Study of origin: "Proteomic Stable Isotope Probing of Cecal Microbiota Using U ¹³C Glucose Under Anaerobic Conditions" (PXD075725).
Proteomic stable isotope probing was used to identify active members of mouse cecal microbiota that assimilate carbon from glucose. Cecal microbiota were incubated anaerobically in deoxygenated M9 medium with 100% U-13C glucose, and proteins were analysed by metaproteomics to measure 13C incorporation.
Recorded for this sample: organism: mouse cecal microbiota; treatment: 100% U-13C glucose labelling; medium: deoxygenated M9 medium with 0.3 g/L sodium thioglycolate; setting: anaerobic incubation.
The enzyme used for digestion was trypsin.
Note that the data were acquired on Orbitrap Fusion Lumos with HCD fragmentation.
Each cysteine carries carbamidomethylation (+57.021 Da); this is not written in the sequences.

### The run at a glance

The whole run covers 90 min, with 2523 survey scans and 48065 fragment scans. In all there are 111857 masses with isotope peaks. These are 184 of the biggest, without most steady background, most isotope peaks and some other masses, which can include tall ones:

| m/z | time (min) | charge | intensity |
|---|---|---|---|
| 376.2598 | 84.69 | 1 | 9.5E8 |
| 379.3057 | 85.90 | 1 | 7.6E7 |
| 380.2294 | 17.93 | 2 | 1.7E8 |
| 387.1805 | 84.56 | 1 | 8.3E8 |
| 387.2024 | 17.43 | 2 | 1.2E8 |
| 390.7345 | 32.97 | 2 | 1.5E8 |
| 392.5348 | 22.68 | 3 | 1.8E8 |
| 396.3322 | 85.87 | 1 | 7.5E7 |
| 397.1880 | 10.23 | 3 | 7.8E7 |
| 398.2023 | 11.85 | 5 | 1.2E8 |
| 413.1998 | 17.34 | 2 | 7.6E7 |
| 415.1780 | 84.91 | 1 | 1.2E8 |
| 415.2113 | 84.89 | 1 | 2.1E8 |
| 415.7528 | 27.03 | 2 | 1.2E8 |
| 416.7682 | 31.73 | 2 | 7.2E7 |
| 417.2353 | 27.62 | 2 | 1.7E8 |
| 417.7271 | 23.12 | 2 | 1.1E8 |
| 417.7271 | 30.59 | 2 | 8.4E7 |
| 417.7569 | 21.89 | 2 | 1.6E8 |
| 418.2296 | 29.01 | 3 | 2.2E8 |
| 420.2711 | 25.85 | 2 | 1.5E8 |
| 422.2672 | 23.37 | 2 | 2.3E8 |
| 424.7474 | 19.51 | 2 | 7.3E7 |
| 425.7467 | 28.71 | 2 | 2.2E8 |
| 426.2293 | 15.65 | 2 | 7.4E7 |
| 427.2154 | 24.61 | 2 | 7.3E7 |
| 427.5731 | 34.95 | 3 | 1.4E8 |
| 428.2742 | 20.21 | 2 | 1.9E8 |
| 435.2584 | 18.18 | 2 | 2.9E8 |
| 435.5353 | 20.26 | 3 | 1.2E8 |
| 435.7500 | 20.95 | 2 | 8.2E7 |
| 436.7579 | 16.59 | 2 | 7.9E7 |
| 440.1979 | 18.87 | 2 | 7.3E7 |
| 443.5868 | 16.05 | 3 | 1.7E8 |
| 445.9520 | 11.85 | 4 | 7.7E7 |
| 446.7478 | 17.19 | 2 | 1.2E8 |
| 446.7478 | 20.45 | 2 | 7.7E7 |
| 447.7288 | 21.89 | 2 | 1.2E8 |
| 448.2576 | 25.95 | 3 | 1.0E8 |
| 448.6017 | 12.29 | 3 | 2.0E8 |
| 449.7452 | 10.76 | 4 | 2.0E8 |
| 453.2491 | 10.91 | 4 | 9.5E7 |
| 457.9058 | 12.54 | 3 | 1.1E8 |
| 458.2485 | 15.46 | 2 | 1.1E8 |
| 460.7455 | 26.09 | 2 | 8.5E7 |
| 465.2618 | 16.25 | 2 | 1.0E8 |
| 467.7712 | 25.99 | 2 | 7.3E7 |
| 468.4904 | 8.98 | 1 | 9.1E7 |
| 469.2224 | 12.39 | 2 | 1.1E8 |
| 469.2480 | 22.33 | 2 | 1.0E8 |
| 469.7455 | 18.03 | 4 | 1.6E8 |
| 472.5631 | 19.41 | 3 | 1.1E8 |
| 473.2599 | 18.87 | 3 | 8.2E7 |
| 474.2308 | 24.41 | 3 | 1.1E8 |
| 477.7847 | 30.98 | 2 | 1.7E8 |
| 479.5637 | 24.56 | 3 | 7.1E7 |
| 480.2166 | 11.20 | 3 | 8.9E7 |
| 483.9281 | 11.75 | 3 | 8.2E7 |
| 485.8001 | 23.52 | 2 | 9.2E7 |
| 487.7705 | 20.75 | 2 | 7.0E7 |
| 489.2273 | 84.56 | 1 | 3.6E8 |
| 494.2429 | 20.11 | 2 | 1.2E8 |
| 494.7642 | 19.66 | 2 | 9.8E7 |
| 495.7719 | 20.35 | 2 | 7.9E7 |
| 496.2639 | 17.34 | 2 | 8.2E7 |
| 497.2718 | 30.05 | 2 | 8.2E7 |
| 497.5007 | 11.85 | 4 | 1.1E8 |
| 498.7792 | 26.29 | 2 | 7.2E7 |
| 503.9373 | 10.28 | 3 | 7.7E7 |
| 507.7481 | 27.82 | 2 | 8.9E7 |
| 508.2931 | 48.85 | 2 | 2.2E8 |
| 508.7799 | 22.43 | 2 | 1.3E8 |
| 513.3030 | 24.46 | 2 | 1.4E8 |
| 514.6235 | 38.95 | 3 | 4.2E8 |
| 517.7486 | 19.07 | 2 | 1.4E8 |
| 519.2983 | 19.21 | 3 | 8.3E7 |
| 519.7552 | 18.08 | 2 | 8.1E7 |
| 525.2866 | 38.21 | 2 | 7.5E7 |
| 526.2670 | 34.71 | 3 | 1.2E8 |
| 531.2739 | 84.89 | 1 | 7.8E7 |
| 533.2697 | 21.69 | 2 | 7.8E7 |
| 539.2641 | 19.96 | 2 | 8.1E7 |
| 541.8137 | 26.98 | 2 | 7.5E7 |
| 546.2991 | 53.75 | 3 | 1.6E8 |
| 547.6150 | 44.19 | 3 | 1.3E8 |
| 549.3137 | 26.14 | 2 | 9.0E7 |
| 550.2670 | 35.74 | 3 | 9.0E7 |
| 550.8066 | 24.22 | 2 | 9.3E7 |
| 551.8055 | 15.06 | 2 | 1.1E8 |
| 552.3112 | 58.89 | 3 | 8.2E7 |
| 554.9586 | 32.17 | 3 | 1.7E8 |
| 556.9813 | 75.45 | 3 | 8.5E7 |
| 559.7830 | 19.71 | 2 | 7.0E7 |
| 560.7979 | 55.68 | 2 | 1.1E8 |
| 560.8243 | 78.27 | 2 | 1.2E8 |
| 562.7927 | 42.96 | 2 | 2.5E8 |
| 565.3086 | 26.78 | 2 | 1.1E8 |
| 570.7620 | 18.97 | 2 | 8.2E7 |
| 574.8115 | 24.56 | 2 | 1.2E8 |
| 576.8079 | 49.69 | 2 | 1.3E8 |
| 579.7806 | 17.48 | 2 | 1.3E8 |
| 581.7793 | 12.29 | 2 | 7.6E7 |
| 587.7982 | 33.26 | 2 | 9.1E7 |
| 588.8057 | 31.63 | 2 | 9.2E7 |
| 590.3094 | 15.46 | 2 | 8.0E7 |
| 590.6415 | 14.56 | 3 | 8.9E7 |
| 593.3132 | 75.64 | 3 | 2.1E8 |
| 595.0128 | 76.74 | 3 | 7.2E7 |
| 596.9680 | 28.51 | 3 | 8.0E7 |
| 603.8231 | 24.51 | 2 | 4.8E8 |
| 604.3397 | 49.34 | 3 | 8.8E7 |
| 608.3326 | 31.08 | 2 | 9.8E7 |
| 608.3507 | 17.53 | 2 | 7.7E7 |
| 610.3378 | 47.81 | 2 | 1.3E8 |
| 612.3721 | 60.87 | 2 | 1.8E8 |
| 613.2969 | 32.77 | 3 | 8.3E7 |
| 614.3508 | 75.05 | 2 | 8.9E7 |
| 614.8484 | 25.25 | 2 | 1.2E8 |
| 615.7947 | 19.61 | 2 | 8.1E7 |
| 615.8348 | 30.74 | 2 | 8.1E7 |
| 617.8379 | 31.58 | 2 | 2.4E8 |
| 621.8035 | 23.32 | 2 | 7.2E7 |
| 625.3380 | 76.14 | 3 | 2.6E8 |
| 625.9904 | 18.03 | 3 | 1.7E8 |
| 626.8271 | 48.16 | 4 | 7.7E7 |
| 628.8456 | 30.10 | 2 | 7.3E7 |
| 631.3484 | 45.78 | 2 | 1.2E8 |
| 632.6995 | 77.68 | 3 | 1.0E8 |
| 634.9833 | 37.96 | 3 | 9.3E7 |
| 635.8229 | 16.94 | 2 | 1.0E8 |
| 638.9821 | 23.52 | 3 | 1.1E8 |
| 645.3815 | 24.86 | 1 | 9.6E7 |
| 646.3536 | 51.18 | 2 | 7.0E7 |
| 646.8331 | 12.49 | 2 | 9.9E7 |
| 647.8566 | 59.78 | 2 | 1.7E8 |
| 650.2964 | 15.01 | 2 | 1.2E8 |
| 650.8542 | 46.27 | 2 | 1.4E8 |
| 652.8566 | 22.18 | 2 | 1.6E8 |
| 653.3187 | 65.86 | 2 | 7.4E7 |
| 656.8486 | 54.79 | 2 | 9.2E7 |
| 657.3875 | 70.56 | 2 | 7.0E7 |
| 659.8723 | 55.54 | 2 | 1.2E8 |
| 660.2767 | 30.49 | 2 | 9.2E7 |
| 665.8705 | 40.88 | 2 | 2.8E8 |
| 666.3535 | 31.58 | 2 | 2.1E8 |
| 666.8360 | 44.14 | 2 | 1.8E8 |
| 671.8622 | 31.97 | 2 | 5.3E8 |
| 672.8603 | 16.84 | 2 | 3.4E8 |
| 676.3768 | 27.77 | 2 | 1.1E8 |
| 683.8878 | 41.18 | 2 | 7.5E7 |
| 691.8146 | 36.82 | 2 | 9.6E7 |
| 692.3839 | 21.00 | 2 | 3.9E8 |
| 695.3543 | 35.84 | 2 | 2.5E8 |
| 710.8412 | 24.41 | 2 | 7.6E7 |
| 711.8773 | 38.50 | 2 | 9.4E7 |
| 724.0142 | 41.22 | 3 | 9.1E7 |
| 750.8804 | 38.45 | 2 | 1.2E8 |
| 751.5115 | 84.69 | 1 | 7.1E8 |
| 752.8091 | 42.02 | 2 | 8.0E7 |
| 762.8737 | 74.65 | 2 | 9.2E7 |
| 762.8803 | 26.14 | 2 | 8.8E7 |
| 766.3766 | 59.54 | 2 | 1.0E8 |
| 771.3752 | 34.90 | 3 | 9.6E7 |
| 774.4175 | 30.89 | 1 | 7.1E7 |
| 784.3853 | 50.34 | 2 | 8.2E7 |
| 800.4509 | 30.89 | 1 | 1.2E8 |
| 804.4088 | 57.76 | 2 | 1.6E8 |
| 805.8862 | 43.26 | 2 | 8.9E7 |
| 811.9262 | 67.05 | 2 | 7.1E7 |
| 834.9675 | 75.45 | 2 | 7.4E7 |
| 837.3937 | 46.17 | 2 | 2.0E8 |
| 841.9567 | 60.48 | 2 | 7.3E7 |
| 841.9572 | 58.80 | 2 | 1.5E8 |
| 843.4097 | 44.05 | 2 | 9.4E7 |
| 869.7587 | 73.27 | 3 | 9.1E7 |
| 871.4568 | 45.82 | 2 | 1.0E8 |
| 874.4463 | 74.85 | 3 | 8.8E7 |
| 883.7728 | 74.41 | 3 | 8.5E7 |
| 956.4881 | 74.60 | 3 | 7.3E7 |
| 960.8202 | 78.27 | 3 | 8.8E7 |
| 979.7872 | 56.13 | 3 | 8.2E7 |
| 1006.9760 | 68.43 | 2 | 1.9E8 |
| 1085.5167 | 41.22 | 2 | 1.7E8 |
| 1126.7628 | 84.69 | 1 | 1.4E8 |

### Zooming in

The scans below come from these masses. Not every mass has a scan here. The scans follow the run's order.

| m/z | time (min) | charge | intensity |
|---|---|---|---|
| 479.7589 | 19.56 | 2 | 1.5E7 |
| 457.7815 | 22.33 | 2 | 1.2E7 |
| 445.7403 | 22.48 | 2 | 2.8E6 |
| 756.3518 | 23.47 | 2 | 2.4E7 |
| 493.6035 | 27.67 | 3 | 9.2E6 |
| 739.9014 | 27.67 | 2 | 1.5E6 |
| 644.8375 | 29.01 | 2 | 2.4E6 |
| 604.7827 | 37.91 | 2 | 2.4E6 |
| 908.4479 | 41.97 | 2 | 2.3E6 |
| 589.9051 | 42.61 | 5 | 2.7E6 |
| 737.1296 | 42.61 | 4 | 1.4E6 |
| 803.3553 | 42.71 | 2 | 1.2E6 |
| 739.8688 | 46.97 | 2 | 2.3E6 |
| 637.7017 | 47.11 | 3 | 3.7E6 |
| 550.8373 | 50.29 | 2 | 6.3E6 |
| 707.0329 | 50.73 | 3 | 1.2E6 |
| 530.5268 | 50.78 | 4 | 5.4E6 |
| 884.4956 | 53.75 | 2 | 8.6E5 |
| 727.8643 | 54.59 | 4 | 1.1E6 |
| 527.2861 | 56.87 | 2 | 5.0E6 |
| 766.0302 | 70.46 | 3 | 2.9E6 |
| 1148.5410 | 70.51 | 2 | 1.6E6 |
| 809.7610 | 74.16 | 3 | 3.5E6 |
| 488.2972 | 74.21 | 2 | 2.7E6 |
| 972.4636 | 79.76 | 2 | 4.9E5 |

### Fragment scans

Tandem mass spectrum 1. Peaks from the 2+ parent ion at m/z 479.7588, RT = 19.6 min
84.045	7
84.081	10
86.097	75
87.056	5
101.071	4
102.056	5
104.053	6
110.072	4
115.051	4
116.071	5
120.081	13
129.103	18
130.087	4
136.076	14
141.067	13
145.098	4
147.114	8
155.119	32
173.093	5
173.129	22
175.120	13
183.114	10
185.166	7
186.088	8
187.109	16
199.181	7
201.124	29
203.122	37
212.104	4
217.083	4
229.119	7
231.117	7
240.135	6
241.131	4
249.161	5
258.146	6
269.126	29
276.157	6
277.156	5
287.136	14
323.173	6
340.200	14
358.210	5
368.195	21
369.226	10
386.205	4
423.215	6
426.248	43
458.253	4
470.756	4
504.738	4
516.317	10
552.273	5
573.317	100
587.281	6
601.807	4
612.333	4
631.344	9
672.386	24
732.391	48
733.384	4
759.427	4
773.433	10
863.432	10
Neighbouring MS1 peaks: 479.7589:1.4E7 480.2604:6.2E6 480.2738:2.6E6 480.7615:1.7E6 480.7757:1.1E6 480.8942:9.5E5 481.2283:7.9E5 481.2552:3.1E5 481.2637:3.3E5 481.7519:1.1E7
Top hit: unknown

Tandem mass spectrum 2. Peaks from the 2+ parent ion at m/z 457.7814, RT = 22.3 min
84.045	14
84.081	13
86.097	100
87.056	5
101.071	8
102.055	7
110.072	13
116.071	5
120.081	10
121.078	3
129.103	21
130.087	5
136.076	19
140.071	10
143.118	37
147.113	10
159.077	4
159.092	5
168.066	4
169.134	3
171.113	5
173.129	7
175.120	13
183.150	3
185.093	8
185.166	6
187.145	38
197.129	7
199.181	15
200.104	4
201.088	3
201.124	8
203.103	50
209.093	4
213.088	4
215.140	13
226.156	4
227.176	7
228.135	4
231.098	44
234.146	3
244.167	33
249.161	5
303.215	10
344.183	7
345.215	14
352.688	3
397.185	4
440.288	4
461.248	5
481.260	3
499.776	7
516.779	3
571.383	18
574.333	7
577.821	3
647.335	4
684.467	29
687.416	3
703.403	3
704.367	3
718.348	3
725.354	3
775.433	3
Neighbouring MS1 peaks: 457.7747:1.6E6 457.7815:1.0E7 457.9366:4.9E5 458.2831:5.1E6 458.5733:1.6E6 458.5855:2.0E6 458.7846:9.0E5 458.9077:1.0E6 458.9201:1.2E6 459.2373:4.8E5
Top hit: TEIIITPK
Est. probability: 80%
Identified fragments:
86.10: Imm-L/I
203.10: a(2)
231.10: b(2)
187.15: int(IT-CO)
244.17: y(2)
684.47: y(6)
129.10: y(1)-H2O
571.38: y(5)
199.18: int(II-CO)
345.22: y(3)
84.05: Imm-E-H2O
215.14: int(IT)
84.08: Imm-K-NH3
147.11: y(1)
227.18: int(II)
197.13: int(IT-H2O)
344.18: b(3)
102.06: Imm-E
130.09: y(1)-NH3
226.16: y(2)-H2O
440.29: y(4)-H2O
213.09: b(2)-H2O

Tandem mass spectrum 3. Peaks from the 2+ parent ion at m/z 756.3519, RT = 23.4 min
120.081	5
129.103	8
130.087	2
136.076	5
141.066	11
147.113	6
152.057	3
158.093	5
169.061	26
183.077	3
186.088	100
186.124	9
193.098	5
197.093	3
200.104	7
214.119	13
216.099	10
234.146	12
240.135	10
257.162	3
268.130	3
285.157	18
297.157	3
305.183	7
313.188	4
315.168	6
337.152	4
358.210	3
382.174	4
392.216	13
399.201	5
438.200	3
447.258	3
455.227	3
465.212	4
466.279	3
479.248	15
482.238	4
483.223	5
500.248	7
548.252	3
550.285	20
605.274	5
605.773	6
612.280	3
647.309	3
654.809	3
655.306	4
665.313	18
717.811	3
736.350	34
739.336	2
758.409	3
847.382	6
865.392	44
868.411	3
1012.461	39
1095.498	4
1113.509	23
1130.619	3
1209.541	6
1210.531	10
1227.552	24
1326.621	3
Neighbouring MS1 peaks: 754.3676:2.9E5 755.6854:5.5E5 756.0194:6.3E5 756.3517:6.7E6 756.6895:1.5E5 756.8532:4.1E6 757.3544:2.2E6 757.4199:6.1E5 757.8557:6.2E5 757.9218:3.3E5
Top hit: ANVNTFEADASSASK
Est. probability: 99%
Identified fragments:
186.09: b(2)
865.39: y(9)
1012.46: y(10)
736.35: y(8)
169.06: b(2)-NH3
1227.55: y(12)
1113.51: y(11)
550.29: y(6)
665.31: y(7)
285.16: b(3)
479.25: y(5)
392.22: y(4)
214.12: int(NV)
234.15: y(2)
216.10: int(NT)
1210.53: y(12)-NH3
186.12: int(NV-CO)
129.10: y(1)-H2O
305.18: y(3)
500.25: b(5)
147.11: y(1)
315.17: int(VNT)
605.77: y(12)-H2O^2+ 13C
1209.54: y(12)-H2O
483.22: b(5)-NH3
399.20: b(4)
158.09: a(2)
605.27: y(12)-H2O^2+
120.08: Imm-F
482.24: b(5)-H2O
1095.50: y(11)-H2O
655.31: y(13)-NH3^2+
382.17: b(4)-NH3
257.16: a(3)
297.16: int(VNT-H2O)
268.13: b(3)-NH3
1326.62: y(13)
548.25: y(11)-H2O^2+
654.81: y(13)-H2O^2+
130.09: y(1)-NH3

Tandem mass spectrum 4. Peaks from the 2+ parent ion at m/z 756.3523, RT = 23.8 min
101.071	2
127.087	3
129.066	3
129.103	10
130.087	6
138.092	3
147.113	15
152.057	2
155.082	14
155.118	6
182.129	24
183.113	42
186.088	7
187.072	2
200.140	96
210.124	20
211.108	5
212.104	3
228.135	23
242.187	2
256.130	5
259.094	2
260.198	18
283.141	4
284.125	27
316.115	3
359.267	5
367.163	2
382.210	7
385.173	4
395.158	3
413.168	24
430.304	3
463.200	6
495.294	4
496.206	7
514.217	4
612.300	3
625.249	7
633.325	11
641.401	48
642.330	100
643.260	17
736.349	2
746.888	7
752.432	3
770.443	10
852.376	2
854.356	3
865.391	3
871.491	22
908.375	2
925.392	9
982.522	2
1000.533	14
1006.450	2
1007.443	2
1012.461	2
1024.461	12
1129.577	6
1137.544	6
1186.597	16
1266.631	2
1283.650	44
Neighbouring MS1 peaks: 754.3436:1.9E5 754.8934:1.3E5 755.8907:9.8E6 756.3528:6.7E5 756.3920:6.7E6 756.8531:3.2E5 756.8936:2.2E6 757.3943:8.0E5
The same precursor as scan 3 and at about the same time. Recurring here: that scan's b(2), y(1), y(8), y(9) and y(10).
Top hit: ANVNTFEADASSASK
Est. probability: 90%
Identified fragments:
147.11: y(1)
129.10: y(1)-H2O
186.09: b(2)
130.09: y(1)-NH3
865.39: y(9)
1012.46: y(10)
736.35: y(8)
Looks chimeric with: QVPGEETEPNAVIK (2+), giving b(2) 228.14, y(2) 260.20, y(3) 359.27, b(4) 382.21, y(4) 430.30, y(6) 641.40, y(7) 770.44, y(8) 871.49, y(9) 1000.53, y(10) 1129.58, y(11) 1186.60, y(12) 1283.65

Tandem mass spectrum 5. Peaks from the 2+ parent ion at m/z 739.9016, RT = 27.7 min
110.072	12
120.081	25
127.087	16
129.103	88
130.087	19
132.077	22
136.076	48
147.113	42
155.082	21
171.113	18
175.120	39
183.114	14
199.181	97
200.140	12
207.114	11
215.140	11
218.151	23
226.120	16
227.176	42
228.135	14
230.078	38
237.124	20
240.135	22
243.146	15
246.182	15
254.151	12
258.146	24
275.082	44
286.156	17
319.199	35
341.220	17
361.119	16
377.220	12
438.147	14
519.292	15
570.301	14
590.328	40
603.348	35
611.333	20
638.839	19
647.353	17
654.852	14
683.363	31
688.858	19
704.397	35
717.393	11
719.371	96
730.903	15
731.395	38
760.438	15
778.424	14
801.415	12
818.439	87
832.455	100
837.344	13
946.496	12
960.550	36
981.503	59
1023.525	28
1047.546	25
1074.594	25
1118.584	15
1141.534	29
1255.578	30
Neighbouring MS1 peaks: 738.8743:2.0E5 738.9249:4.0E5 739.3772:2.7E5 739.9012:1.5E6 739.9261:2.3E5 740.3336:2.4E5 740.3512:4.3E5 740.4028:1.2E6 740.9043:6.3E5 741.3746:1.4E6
Top hit: IGSFNKIEASSGIR
Est. probability: 99%
Identified fragments:
832.46: y(8)
719.37: y(7)
590.33: y(6)
175.12: y(1)
731.40: precursor-NH3^2+
960.55: y(9)
683.36: y(13)^2+
1074.59: y(10)
120.08: Imm-F
1047.55: b(10)
258.15: b(3)
240.14: b(3)-H2O
611.33: y(11)^2+
171.11: b(2)
647.35: b(6)
519.29: y(5)
730.90: precursor-H2O^2+
760.44: b(7)
654.85: y(12)^2+

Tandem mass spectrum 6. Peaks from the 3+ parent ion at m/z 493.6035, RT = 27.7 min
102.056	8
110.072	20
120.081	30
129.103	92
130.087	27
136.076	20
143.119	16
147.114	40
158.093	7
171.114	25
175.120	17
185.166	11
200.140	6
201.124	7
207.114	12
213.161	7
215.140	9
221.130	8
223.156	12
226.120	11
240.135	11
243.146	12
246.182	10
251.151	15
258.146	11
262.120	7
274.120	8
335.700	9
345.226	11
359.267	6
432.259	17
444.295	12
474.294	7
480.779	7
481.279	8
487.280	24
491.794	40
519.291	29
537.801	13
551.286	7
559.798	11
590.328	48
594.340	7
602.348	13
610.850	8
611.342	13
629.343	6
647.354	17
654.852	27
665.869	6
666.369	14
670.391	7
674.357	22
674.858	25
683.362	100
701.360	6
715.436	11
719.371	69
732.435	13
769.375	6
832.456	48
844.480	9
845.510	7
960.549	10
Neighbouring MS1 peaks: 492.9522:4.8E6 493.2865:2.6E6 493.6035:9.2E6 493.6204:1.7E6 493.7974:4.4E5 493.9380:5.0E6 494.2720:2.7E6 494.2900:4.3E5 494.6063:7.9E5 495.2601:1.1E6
Same neutral mass as scan 5, in a different charge state and at about the same time. Recurring here: scan 5's y(5), y(6), y(7), y(8), y(9), y(11)^2+, y(12)^2+ and y(13)^2+.
Top hit: IGSFNKIEASSGIR
Est. probability: 99%
Identified fragments:
683.36: y(13)^2+
719.37: y(7)
590.33: y(6)
832.46: y(8)
120.08: Imm-F
519.29: y(5)
654.85: y(12)^2+
674.86: y(13)-H2O^2+ 13C
171.11: b(2)
674.36: y(13)-H2O^2+
175.12: y(1)
432.26: y(4)
647.35: b(6)
143.12: a(2)
611.34: y(11)^2+
537.80: y(10)^2+
243.15: int(NK)
240.14: b(3)-H2O
258.15: b(3)
345.23: y(3)
960.55: y(9)
102.06: Imm-E
481.28: y(9)^2+ 13C
480.78: y(9)^2+
158.09: y(1)-NH3
262.12: int(FN)
701.36: y(7)-H2O
629.34: b(6)-H2O
Looks chimeric with: KQTFKELQDIVK (3+), giving y(1) 147.11, y(2) 246.18, y(3) 359.27, y(4) 474.29, y(6) 715.44, y(7) 844.48

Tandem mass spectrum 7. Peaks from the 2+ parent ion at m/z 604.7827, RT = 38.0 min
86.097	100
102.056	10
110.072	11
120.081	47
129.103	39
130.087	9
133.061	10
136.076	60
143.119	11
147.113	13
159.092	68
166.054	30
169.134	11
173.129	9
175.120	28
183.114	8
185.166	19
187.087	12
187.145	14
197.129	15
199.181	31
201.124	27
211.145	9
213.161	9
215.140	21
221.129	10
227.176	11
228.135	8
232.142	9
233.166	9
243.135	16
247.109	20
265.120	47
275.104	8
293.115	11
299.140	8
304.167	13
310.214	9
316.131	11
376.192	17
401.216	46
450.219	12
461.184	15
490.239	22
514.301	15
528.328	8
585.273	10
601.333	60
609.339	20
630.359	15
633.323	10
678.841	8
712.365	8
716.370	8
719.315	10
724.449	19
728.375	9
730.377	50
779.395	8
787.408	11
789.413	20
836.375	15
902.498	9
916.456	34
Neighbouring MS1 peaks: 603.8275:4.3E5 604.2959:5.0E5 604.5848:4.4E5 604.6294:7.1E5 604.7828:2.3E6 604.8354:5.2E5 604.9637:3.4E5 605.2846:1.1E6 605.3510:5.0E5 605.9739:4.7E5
Top hit: EYWESLPER
Est. probability: 99%
Identified fragments:
86.10: Imm-L/I
159.09: Imm-W
136.08: Imm-Y
601.33: y(5)
730.38: y(6)
265.12: a(2)
401.22: y(3)
916.46: y(7)
175.12: y(1)
201.12: int(SL)
514.30: y(4)
461.18: b(3)-H2O
304.17: y(2)
450.22: y(7)-NH3^2+
316.13: int(WE)
293.12: b(2)
102.06: a(1)
173.13: int(SL-CO)
211.15: int(LP)
183.11: int(SL-H2O)
275.10: b(2)-H2O
712.37: y(6)-H2O

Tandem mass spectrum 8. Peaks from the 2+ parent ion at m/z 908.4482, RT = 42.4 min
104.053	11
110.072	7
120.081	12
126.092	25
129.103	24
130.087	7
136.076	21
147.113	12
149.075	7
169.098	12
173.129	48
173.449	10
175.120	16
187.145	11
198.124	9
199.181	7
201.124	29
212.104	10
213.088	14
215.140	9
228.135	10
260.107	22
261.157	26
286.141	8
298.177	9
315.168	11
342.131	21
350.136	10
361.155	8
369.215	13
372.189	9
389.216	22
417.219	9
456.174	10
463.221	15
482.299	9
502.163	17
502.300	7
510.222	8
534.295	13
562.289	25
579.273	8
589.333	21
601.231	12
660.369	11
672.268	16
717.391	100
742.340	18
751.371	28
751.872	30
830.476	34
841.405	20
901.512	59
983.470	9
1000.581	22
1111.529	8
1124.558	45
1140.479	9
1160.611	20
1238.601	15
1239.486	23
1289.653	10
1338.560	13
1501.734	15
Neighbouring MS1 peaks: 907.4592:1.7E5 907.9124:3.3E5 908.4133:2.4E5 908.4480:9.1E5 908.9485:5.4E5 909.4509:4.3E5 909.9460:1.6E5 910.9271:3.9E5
Top hit: SLNPDECVAIGASIQGGK
Est. probability: 99%
Identified fragments:
717.39: y(8)
901.51: y(10)
173.13: a(2)
830.48: y(9)
751.87: y(15)^2+ 13C
201.12: b(2)
751.37: y(15)^2+
261.16: y(3)
129.10: y(1)-H2O
1000.58: y(11)
389.22: y(4)
260.11: int(CV)
342.13: int(PDE)
589.33: y(6)
1160.61: y(12)
502.16: int(PDEC)
672.27: int(PDECVA)
1501.73: y(15)
213.09: int(PD)
147.11: y(1)
601.23: int(PDECV)
315.17: b(3)
660.37: y(7)
1289.65: y(13)
456.17: int(NPDE)
212.10: int(NP)
228.14: int(LN)
372.19: y(4)-NH3
510.22: b(5)-NH3
502.30: y(5)
130.09: y(1)-NH3

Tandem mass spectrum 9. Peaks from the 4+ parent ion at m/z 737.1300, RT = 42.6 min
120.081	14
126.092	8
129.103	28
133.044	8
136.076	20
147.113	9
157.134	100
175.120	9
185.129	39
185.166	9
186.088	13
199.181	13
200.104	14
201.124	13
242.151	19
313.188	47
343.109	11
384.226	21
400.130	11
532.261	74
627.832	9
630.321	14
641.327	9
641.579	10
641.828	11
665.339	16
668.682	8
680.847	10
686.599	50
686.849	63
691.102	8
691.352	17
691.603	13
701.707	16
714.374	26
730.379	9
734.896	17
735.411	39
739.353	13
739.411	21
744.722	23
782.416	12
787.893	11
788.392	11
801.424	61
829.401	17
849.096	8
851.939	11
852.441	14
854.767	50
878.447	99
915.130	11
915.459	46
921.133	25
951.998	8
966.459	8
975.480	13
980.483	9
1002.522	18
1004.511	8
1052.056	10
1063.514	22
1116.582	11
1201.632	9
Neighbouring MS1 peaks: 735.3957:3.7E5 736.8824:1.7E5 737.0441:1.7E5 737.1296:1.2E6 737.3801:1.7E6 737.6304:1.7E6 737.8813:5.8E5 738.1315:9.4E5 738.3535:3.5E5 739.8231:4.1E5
Top hit: ALQACGLEVTSIKDVTPVPHN[Deamidated]GCRPPK
Est. probability: 98%
Identified fragments:
157.13: a(2)
878.45: y(24)^3+
532.26: y(9)^2+
801.42: y(22)^3+
854.77: y(23)^3+
313.19: b(3)
185.13: b(2)
129.10: y(1)-H2O
921.13: y(25)^3+
744.72: b(21)^3+
1063.51: y(9)
384.23: b(4)
242.15: int(LQ)
1002.52: y(18)^2+
691.35: y(25)^4+ 13C
829.40: y(7)
701.71: y(19)^3+
630.32: y(11)^2+
852.44: y(15)^2+ 13C
200.10: int(QA)
691.60: y(25)^4+ 13C2
201.12: int(VT)
782.42: y(21)^3+
788.39: y(14)^2+ 13C
1116.58: b(21)^2+
787.89: y(14)^2+
851.94: y(15)^2+
680.85: y(12)^2+
1052.06: y(19)^2+
730.38: y(13)^2+
1201.63: y(22)^2+
147.11: y(1)
668.68: y(18)^3+
133.04: Imm-C(cam)
952.00: y(17)^2+
966.46: y(8)
691.10: y(25)^4+

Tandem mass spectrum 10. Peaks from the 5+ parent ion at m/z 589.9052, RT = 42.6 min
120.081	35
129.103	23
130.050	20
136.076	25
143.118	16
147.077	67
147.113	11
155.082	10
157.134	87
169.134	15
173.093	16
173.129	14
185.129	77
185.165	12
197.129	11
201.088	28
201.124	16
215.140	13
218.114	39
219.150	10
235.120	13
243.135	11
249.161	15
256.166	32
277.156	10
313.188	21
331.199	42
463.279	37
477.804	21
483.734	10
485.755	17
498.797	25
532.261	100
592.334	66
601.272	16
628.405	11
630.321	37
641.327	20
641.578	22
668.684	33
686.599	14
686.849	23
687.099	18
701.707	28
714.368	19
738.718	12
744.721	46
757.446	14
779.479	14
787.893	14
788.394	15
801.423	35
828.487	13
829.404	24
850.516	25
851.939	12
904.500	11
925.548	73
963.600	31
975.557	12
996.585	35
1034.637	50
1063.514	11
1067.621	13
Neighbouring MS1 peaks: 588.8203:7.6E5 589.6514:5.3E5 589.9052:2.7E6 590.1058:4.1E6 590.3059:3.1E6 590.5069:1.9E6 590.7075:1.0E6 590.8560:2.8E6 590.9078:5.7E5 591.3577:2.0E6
Same neutral mass as scan 9, in a different charge state and at about the same time. The peaks in common include that scan's y(9), y(9)^2+, y(11)^2+, y(14)^2+, y(15)^2+, y(18)^3+, y(19)^3+ and y(22)^3+.
Top hit: ALQACGLEVTSIKDVTPVPHN[Deamidated]GCRPPK
Est. probability: 95%
Identified fragments:
532.26: y(9)^2+
157.13: a(2)
185.13: b(2)
744.72: b(21)^3+
630.32: y(11)^2+
801.42: y(22)^3+
668.68: y(18)^3+
701.71: y(19)^3+
829.40: y(7)
129.10: y(1)-H2O
313.19: b(3)
714.37: b(7)
601.27: b(6)
788.39: y(14)^2+ 13C
249.16: y(4)^2+
787.89: y(14)^2+
851.94: y(15)^2+
1063.51: y(9)
147.11: y(1)
483.73: y(8)^2+

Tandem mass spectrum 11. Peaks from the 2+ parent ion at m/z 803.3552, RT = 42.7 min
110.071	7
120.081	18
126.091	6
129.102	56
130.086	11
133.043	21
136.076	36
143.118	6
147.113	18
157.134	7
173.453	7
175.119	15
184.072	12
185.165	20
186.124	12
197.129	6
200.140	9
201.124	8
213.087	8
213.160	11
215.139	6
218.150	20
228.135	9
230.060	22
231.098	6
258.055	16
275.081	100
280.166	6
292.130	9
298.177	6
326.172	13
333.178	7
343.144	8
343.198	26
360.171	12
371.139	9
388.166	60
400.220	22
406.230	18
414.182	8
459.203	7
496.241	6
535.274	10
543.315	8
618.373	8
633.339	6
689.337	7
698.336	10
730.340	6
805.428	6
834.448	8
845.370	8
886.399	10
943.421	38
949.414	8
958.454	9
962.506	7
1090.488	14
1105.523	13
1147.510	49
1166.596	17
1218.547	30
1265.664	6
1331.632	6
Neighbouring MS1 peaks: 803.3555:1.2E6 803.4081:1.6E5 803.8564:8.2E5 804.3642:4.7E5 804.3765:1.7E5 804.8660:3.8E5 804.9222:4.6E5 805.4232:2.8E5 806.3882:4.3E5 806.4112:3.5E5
Top hit: CNLAGFGGMYESTAK
Est. probability: 99%
Identified fragments:
275.08: b(2)
388.17: b(3)
129.10: y(1)-H2O
1147.51: y(11)
943.42: y(9)
136.08: Imm-Y
1218.55: y(12)
133.04: a(1)
218.15: y(2)
147.11: y(1)
120.08: Imm-F
406.23: y(4)
258.06: b(2)-NH3
1090.49: y(10)
360.17: a(3)
130.09: y(1)-NH3
535.27: y(5)
698.34: y(6)
886.40: y(8)
371.14: b(3)-NH3
228.14: int(NL)
200.14: y(2)-H2O
201.12: y(2)-NH3
459.20: b(4)
1331.63: y(13)

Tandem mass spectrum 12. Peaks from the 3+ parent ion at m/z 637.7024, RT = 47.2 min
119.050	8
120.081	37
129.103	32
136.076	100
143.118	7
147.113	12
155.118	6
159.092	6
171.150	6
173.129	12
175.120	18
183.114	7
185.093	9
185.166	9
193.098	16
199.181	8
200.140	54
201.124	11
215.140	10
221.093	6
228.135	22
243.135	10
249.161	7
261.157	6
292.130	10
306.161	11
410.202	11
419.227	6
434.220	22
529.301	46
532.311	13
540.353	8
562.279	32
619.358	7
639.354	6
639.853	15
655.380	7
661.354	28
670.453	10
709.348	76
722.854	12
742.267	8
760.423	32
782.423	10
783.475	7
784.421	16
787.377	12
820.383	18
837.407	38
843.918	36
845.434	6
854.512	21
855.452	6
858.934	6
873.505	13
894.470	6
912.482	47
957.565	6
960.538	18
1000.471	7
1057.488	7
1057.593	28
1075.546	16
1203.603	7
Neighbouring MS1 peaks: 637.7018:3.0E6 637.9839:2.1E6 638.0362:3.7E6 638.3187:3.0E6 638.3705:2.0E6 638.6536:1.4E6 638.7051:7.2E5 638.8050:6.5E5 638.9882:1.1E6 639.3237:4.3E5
Top hit: IKNLSVAGAPSLVELNASK
Est. probability: 98%
Identified fragments:
529.30: y(10)^2+
129.10: y(1)-H2O
760.42: y(7)
661.35: y(6)
1057.59: y(10)
228.14: int(VAG)
854.51: b(9)
960.54: y(9)
532.31: y(5)
873.51: y(8)
147.11: y(1)
783.48: b(8)
419.23: y(4)
Looks chimeric with: KLNALDEAGYQFQQMR (3+), giving y(1) 175.12, y(2) 306.16, y(3) 434.22, b(5) 540.35, y(4) 562.28, b(6) 655.38, y(5) 709.35, b(7) 784.42, y(6) 837.41, b(9) 912.48, y(7) 1000.47, y(8) 1057.49, b(10) 1075.55, b(11) 1203.60

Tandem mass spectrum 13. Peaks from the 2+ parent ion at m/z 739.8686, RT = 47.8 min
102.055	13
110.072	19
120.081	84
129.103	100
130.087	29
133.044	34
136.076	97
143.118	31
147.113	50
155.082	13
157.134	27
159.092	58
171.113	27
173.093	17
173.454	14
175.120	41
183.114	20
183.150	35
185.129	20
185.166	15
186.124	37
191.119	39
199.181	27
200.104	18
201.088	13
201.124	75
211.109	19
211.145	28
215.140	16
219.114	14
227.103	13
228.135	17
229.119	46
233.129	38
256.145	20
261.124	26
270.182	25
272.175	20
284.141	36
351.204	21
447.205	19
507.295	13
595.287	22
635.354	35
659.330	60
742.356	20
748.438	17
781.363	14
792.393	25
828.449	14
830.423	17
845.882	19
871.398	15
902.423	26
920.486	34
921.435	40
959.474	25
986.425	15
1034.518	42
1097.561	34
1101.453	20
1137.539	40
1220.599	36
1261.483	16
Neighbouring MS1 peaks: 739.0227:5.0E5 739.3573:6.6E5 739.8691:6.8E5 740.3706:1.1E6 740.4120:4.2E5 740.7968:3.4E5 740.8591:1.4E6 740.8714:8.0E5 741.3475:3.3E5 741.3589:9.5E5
Top hit: EVIGCGDIGAGVGFK
Est. probability: 99%
Identified fragments:
129.10: y(1)-H2O
120.08: Imm-F
201.12: a(2)
147.11: y(1)
229.12: b(2)
1137.54: y(12)
635.35: y(7)
920.49: y(10)
133.04: Imm-C(cam)
130.09: y(1)-NH3
270.18: int(VIG)
351.20: y(3)
211.11: b(2)-H2O
748.44: y(8)
228.14: int(AGV)
102.06: a(1)
507.30: y(5)
Looks chimeric with: YPWIEWDESKK (2+), giving b(2) 261.12, b(3) 447.21, y(6) 792.39, y(7) 921.44, y(8) 1034.52, y(9) 1220.60

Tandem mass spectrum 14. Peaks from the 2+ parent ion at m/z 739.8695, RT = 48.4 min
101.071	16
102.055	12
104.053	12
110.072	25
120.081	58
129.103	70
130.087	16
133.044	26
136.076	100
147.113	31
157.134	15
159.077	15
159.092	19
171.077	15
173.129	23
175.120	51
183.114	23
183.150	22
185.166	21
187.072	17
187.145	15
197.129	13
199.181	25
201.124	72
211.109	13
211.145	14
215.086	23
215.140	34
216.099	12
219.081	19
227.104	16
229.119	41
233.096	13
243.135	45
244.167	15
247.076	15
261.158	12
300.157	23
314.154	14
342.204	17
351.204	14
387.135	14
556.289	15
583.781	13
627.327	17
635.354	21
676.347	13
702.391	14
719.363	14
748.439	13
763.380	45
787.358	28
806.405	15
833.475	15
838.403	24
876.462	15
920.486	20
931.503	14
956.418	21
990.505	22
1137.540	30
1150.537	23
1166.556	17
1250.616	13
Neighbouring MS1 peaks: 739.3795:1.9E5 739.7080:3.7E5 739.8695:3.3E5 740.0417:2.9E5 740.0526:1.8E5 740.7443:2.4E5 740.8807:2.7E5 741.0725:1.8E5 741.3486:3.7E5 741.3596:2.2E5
The same precursor as scan 13. The peaks in common include scan 13's b(2), y(1), y(3), y(7), y(8), y(10) and y(12).
Top hit: EVIGCGDIGAGVGFK
Est. probability: 99%
Identified fragments:
201.12: a(2)
129.10: y(1)-H2O
120.08: Imm-F
229.12: b(2)
147.11: y(1)
1137.54: y(12)
133.04: Imm-C(cam)
635.35: y(7)
920.49: y(10)
342.20: b(3)
130.09: y(1)-NH3
351.20: y(3)
1250.62: y(13)
211.11: b(2)-H2O
748.44: y(8)
102.06: a(1)

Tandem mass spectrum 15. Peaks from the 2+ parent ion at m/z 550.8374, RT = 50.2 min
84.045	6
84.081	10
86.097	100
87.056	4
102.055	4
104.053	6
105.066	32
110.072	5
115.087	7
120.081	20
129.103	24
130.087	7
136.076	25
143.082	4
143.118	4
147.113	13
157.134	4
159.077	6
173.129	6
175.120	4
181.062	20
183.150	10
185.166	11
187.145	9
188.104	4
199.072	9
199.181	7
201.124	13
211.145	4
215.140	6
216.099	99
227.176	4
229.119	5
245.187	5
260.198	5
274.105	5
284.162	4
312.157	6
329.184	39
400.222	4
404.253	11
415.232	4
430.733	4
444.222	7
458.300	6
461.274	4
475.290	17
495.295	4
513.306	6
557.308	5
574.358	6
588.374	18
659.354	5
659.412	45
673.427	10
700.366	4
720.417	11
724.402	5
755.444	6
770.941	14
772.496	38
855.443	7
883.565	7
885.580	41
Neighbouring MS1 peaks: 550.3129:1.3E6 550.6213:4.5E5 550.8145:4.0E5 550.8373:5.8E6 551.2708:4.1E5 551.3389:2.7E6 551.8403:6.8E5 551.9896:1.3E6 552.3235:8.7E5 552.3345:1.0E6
Top hit: SQLLAIAGSLK
Est. probability: 99%
Identified fragments:
86.10: Imm-L/I
216.10: b(2)
659.41: y(7)
885.58: y(9)
329.18: b(3)
772.50: y(8)
129.10: y(1)-H2O
588.37: y(6)
475.29: y(5)
201.12: int(SL)
147.11: y(1)
404.25: y(4)
84.08: Imm-K-NH3
199.07: b(2)-NH3
199.18: int(LL-CO)
130.09: y(1)-NH3
84.05: Imm-Q-NH3
173.13: int(SL-CO)
312.16: b(3)-NH3
513.31: b(5)
260.20: y(2)
227.18: int(LL)
495.30: b(5)-H2O
188.10: a(2)

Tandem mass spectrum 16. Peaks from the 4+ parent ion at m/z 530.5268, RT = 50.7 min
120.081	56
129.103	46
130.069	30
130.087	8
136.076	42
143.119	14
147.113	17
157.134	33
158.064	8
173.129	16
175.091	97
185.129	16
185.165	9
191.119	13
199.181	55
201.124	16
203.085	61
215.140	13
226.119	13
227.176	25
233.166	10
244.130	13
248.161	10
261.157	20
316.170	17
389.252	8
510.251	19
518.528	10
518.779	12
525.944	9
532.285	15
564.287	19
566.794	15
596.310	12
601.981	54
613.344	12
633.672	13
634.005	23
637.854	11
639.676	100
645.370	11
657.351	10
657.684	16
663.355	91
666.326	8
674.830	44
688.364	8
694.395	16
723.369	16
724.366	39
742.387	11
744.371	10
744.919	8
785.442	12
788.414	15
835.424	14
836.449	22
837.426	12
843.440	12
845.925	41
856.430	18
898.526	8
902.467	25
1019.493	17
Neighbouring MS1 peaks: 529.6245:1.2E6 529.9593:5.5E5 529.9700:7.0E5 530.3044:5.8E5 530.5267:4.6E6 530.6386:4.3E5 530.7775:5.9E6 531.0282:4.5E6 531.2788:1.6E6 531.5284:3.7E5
Top hit: MALLDKVSEIYNESHKNK
Est. probability: 99%
Identified fragments:
639.68: y(16)^3+
175.09: a(2)
663.36: y(17)^3+
203.09: b(2)
199.18: int(LL-CO)
601.98: y(15)^3+
129.10: y(1)-H2O
674.83: y(11)^2+
136.08: Imm-Y
845.93: y(14)^2+
724.37: y(12)^2+
157.13: int(AL-CO)
902.47: y(15)^2+
227.18: int(LL)
261.16: y(2)
510.25: y(8)^2+
564.29: y(14)^3+
856.43: y(7)
147.11: y(1)
1019.49: y(8)
316.17: b(3)
185.13: int(AL)
788.41: y(13)^2+
566.79: y(9)^2+
244.13: y(2)-NH3
613.34: y(5)
742.39: y(6)
525.94: y(13)^3+
130.09: y(1)-NH3
389.25: y(3)

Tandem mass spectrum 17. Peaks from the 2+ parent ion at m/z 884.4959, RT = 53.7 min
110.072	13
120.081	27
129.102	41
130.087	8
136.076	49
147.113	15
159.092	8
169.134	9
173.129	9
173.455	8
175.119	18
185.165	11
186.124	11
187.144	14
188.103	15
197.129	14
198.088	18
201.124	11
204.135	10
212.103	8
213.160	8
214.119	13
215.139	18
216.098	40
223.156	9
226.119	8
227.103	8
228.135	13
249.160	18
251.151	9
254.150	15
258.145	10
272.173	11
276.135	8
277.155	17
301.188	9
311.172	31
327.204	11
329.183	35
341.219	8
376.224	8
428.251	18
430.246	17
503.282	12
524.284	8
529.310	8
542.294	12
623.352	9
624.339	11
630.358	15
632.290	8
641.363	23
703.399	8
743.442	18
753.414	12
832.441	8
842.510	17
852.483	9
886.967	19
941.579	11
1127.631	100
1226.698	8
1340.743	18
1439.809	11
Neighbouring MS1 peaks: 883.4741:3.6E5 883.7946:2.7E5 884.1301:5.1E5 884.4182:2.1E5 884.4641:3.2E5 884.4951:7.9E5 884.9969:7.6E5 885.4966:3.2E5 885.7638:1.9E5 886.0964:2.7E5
Top hit: NTIVNVPVVETVQVEK
Est. probability: 99%
Identified fragments:
1127.63: y(10)
129.10: y(1)-H2O
216.10: b(2)
329.18: b(3)
311.17: b(3)-H2O
641.36: b(6)
1340.74: y(12)
198.09: b(2)-H2O
428.25: b(4)
188.10: a(2)
147.11: y(1)
197.13: int(VP)
214.12: int(VN)
228.14: int(VQ)
542.29: b(5)
503.28: y(4)
185.17: int(IV-CO)
1439.81: y(13)
624.34: b(6)-NH3
201.12: int(TV)
186.12: int(VN-CO)
327.20: int(IVN)
258.15: y(2)-H2O
623.35: b(6)-H2O
301.19: a(3)
173.13: int(TV-CO)
169.13: int(VP-CO)
524.28: b(5)-H2O
213.16: int(IV)
703.40: y(6)
832.44: y(7)
130.09: y(1)-NH3
1226.70: y(11)
Looks chimeric with: ITGVTNNYEATKDSDVVVITSGIPR (3+), giving y(1) 175.12, b(2) 215.14, y(2) 272.17, y(5) 529.31, y(6) 630.36, y(7) 743.44, y(8) 842.51, y(9) 941.58

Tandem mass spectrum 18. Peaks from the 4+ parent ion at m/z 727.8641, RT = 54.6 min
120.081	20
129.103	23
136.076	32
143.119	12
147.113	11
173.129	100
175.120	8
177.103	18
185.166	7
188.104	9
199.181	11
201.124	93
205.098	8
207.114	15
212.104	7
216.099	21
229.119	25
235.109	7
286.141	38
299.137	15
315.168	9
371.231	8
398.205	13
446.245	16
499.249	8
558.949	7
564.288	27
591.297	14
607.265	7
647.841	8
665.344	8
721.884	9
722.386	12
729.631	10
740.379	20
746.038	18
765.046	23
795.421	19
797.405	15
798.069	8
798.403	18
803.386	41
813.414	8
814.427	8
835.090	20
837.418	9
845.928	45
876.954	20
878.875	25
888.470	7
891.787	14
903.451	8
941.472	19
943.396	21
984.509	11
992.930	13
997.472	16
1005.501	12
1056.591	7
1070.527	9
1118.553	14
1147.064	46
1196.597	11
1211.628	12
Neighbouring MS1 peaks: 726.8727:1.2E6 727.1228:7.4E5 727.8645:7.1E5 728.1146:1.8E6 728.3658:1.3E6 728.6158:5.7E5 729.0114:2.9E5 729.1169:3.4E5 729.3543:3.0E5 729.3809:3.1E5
Top hit: TVNTTVGPEQEYFLIDKEYYSQRK
Est. probability: 99%
Identified fragments:
173.13: a(2)
201.12: b(2)
1147.06: y(18)^2+
136.08: Imm-Y
229.12: int(ID)
129.10: y(1)-H2O
765.05: y(18)^3+
216.10: int(NT)
876.95: y(13)^2+
120.08: Imm-F
941.47: y(14)^2+
795.42: y(12)^2+
746.04: y(17)^3+
798.40: y(19)^3+ 13C
1118.55: y(17)^2+
398.21: b(4)-H2O
722.39: y(11)^2+ 13C
1005.50: y(15)^2+
147.11: y(1)
1196.60: y(19)^2+
315.17: b(3)
721.88: y(11)^2+
188.10: int(NT-CO)
798.07: y(19)^3+
665.34: y(10)^2+
499.25: b(5)-H2O
903.45: y(22)^3+

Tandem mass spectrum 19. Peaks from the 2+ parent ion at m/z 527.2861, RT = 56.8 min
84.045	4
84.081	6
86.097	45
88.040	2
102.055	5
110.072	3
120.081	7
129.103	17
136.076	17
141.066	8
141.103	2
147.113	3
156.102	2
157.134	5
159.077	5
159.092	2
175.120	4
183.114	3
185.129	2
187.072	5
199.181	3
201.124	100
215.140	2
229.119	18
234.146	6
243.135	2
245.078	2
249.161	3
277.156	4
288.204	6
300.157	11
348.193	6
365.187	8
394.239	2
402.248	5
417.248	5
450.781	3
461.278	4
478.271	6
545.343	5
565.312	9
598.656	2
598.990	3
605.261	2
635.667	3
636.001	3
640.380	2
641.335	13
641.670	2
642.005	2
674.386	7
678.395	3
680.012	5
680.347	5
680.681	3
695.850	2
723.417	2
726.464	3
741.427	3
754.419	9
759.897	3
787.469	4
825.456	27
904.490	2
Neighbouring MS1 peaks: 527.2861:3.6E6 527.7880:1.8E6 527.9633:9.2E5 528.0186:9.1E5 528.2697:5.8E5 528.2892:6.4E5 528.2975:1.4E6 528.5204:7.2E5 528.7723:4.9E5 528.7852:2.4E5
Top hit: DIALYLMSK
Est. probability: 99%
Identified fragments:
201.12: a(2)
86.10: Imm-L/I
825.46: y(7)
229.12: b(2)
136.08: Imm-Y
129.10: y(1)-H2O
641.34: y(5)
300.16: b(3)
754.42: y(6)
365.19: y(3)
84.08: Imm-K-NH3
234.15: y(2)
478.27: y(4)
348.19: int(ALY)
157.13: int(IA-CO)
461.28: int(IALY)
277.16: int(LY)
147.11: y(1)
249.16: int(LY-CO)
88.04: a(1)
185.13: int(IA)
Looks chimeric with: RGEIALTYIYGIGR (3+), giving y(1) 175.12, y(4) 402.25, y(5) 565.31, b(6) 640.38, y(6) 678.40, b(7) 741.43, b(8) 904.49

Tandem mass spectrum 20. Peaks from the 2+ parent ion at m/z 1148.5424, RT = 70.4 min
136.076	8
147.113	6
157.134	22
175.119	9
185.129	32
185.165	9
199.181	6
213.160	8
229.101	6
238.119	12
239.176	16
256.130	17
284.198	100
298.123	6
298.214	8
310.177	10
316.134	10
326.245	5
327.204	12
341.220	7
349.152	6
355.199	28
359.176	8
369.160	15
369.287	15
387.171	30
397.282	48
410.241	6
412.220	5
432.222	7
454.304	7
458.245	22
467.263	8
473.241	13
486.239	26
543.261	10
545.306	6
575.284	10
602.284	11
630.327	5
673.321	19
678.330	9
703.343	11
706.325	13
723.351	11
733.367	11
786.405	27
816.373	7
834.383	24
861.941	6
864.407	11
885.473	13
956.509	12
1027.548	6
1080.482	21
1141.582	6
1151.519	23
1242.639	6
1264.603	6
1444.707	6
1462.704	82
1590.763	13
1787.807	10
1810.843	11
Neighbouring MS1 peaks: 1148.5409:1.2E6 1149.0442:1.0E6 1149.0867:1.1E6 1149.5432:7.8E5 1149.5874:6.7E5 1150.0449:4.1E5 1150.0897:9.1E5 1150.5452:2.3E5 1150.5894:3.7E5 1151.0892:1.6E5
Top hit: MPSAVGYQPTLASEMGMLQER
Est. probability: 99%
Identified fragments:
1462.70: y(13)
387.17: b(4)
355.20: int(PSAV)
486.24: b(5)
834.38: b(8)
1151.52: y(10)
458.25: a(5)
1080.48: y(9)
256.13: int(PSA)
369.16: b(4)-H2O
1590.76: y(14)
706.33: b(7)
238.12: int(PSA-H2O)
1810.84: y(16)
733.37: y(6)
864.41: y(7)
316.13: b(3)
543.26: b(6)
575.28: int(PSAVGY)
678.33: a(7)
175.12: y(1)
359.18: a(4)
136.08: Imm-Y
432.22: y(3)
816.37: b(8)-H2O
1444.71: y(13)-H2O
349.15: int(GYQ)
229.10: b(2)
298.12: b(3)-H2O
1264.60: y(11)
545.31: y(4)
412.22: int(PSAVG)
Looks chimeric with: ALVIIGGDDSNTNAAVLAEYYK (2+), giving y(1) 147.11, b(2) 185.13, b(3) 284.20, y(2) 310.18, b(4) 397.28, y(3) 473.24, y(4) 602.28, y(5) 673.32, y(6) 786.41, y(7) 885.47, y(8) 956.51, y(9) 1027.55, y(11) 1242.64, y(17) 1787.81

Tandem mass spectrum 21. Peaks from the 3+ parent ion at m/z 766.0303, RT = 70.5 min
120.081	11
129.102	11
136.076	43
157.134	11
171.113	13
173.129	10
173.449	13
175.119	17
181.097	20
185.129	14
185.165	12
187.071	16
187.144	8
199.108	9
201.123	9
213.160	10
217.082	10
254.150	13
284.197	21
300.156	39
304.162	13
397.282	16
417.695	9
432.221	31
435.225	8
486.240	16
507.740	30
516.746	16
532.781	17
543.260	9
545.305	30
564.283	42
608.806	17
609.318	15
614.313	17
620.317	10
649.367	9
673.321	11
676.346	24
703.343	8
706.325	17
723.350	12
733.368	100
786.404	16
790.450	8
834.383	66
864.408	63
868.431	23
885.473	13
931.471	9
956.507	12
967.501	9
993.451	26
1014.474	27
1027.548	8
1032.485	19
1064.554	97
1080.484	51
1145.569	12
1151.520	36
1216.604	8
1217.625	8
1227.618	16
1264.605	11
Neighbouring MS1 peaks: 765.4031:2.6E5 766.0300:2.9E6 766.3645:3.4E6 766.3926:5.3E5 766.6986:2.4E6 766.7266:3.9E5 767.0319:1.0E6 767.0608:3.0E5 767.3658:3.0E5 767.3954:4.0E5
Same neutral mass as scan 20, at another charge and at about the same time. Shared peaks include that scan's y(1), y(3), y(4), y(6), y(7), y(9), y(10) and y(11).
Top hit: MPSAVGYQPTLASEMGMLQER
Est. probability: 95%
Identified fragments:
733.37: y(6)
834.38: b(8)
864.41: y(7)
1080.48: y(9)
136.08: Imm-Y
1151.52: y(10)
432.22: y(3)
545.31: y(4)
1014.47: b(10)-H2O
993.45: y(8)
676.35: y(5)
181.10: int(PT-H2O)
1032.49: b(10)
175.12: y(1)
706.33: b(7)
486.24: b(5)
304.16: y(2)
171.11: int(AV)
723.35: y(13)-NH3^2+
1145.57: b(11)
1264.61: y(11)
217.08: int(SE)
543.26: b(6)
199.11: int(PT)
1216.60: b(12)
Looks chimeric with: ALVIIGGDDSNTNAAVLAEYYK (3+), giving b(2) 185.13, b(3) 284.20, b(4) 397.28, y(5) 673.32, y(6) 786.40, y(7) 885.47, y(8) 956.51, y(9) 1027.55

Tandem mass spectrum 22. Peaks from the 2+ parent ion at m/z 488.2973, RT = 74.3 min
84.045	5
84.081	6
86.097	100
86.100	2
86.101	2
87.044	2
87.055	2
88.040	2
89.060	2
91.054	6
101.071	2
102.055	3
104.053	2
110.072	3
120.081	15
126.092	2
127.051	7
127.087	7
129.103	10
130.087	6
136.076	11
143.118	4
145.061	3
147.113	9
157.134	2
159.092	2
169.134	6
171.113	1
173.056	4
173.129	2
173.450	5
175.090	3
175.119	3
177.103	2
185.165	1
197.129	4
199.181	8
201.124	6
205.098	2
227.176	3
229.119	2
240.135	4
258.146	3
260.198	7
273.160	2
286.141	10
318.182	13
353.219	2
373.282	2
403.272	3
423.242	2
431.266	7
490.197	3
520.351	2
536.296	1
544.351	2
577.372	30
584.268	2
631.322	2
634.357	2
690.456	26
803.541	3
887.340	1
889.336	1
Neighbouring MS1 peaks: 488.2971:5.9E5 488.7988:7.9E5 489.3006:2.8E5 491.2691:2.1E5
Top hit: GDILGFLIK
Est. probability: 99%
Identified fragments:
86.10: Imm-L/I
577.37: y(5)
690.46: y(6)
120.08: Imm-F
318.18: int(LGF)
286.14: b(3)
129.10: y(1)-H2O
147.11: y(1)
199.18: int(IL-CO)
260.20: y(2)
431.27: int(ILGF)
130.09: y(1)-NH3
84.08: Imm-K-NH3
201.12: int(DI-CO)
143.12: int(LG-CO)
173.06: b(2)
145.06: a(2)
258.15: a(3)
803.54: y(7)
227.18: int(IL)
373.28: y(3)
520.35: y(4)
205.10: int(GF)
177.10: int(GF-CO)
88.04: Imm-D
229.12: int(DI)
171.11: int(LG)

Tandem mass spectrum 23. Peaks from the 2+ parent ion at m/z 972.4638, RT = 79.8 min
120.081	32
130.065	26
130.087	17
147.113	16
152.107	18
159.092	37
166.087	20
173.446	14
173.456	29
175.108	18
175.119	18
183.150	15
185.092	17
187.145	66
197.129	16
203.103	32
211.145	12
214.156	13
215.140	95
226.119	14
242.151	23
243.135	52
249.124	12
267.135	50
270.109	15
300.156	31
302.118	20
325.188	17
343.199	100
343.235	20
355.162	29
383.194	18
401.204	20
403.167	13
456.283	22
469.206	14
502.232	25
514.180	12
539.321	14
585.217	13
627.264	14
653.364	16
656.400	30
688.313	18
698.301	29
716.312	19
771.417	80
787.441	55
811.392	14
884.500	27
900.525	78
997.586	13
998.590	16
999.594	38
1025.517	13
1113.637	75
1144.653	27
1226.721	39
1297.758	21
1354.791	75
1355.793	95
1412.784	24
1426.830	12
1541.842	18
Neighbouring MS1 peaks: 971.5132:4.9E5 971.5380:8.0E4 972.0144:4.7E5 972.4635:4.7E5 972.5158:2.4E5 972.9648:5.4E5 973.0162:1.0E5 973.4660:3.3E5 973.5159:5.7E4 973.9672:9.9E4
Top hit: TIQITNPQEFWSMTTF
Est. probability: 90%
Identified fragments:
343.20: b(3)
215.14: b(2)
187.15: a(2)
267.14: y(2)
159.09: Imm-W
120.08: Imm-F
355.16: int(PQE)
502.23: int(PQEF)
456.28: b(4)
166.09: y(1)
688.31: int(PQEFW)
325.19: b(3)-H2O
197.13: b(2)-H2O
653.36: b(6)-H2O
469.21: int(NPQE)
539.32: b(5)-H2O
249.12: y(2)-H2O

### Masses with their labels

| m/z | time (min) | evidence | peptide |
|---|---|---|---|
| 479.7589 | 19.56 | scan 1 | not assigned |
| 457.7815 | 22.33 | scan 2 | TEIIITPK (uncertain) |
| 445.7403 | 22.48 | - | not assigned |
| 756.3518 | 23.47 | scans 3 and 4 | ANVNTFEADASSASK |
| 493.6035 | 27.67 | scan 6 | IGSFNKIEASSGIR |
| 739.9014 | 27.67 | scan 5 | IGSFNKIEASSGIR |
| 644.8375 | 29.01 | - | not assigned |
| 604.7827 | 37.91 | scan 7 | EYWESLPER |
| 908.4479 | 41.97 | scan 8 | SLNPDECVAIGASIQGGK |
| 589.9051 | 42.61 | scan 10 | ALQACGLEVTSIKDVTPVPHN[Deamidated]GCRPPK |
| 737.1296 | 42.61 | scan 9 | ALQACGLEVTSIKDVTPVPHN[Deamidated]GCRPPK |
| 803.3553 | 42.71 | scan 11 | CNLAGFGGMYESTAK |
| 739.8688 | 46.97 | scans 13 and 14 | EVIGCGDIGAGVGFK |
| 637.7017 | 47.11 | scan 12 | IKNLSVAGAPSLVELNASK |
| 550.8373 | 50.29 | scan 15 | SQLLAIAGSLK |
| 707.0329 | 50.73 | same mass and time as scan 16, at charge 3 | MALLDKVSEIYNESHKNK |
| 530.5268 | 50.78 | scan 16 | MALLDKVSEIYNESHKNK |
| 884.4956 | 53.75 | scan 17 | NTIVNVPVVETVQVEK |
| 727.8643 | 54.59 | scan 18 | TVNTTVGPEQEYFLIDKEYYSQRK |
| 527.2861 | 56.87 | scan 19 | DIALYLMSK |
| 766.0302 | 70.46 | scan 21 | MPSAVGYQPTLASEMGMLQER |
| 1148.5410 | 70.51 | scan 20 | MPSAVGYQPTLASEMGMLQER |
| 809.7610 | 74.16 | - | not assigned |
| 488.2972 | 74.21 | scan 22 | GDILGFLIK |
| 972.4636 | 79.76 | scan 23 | TIQITNPQEFWSMTTF |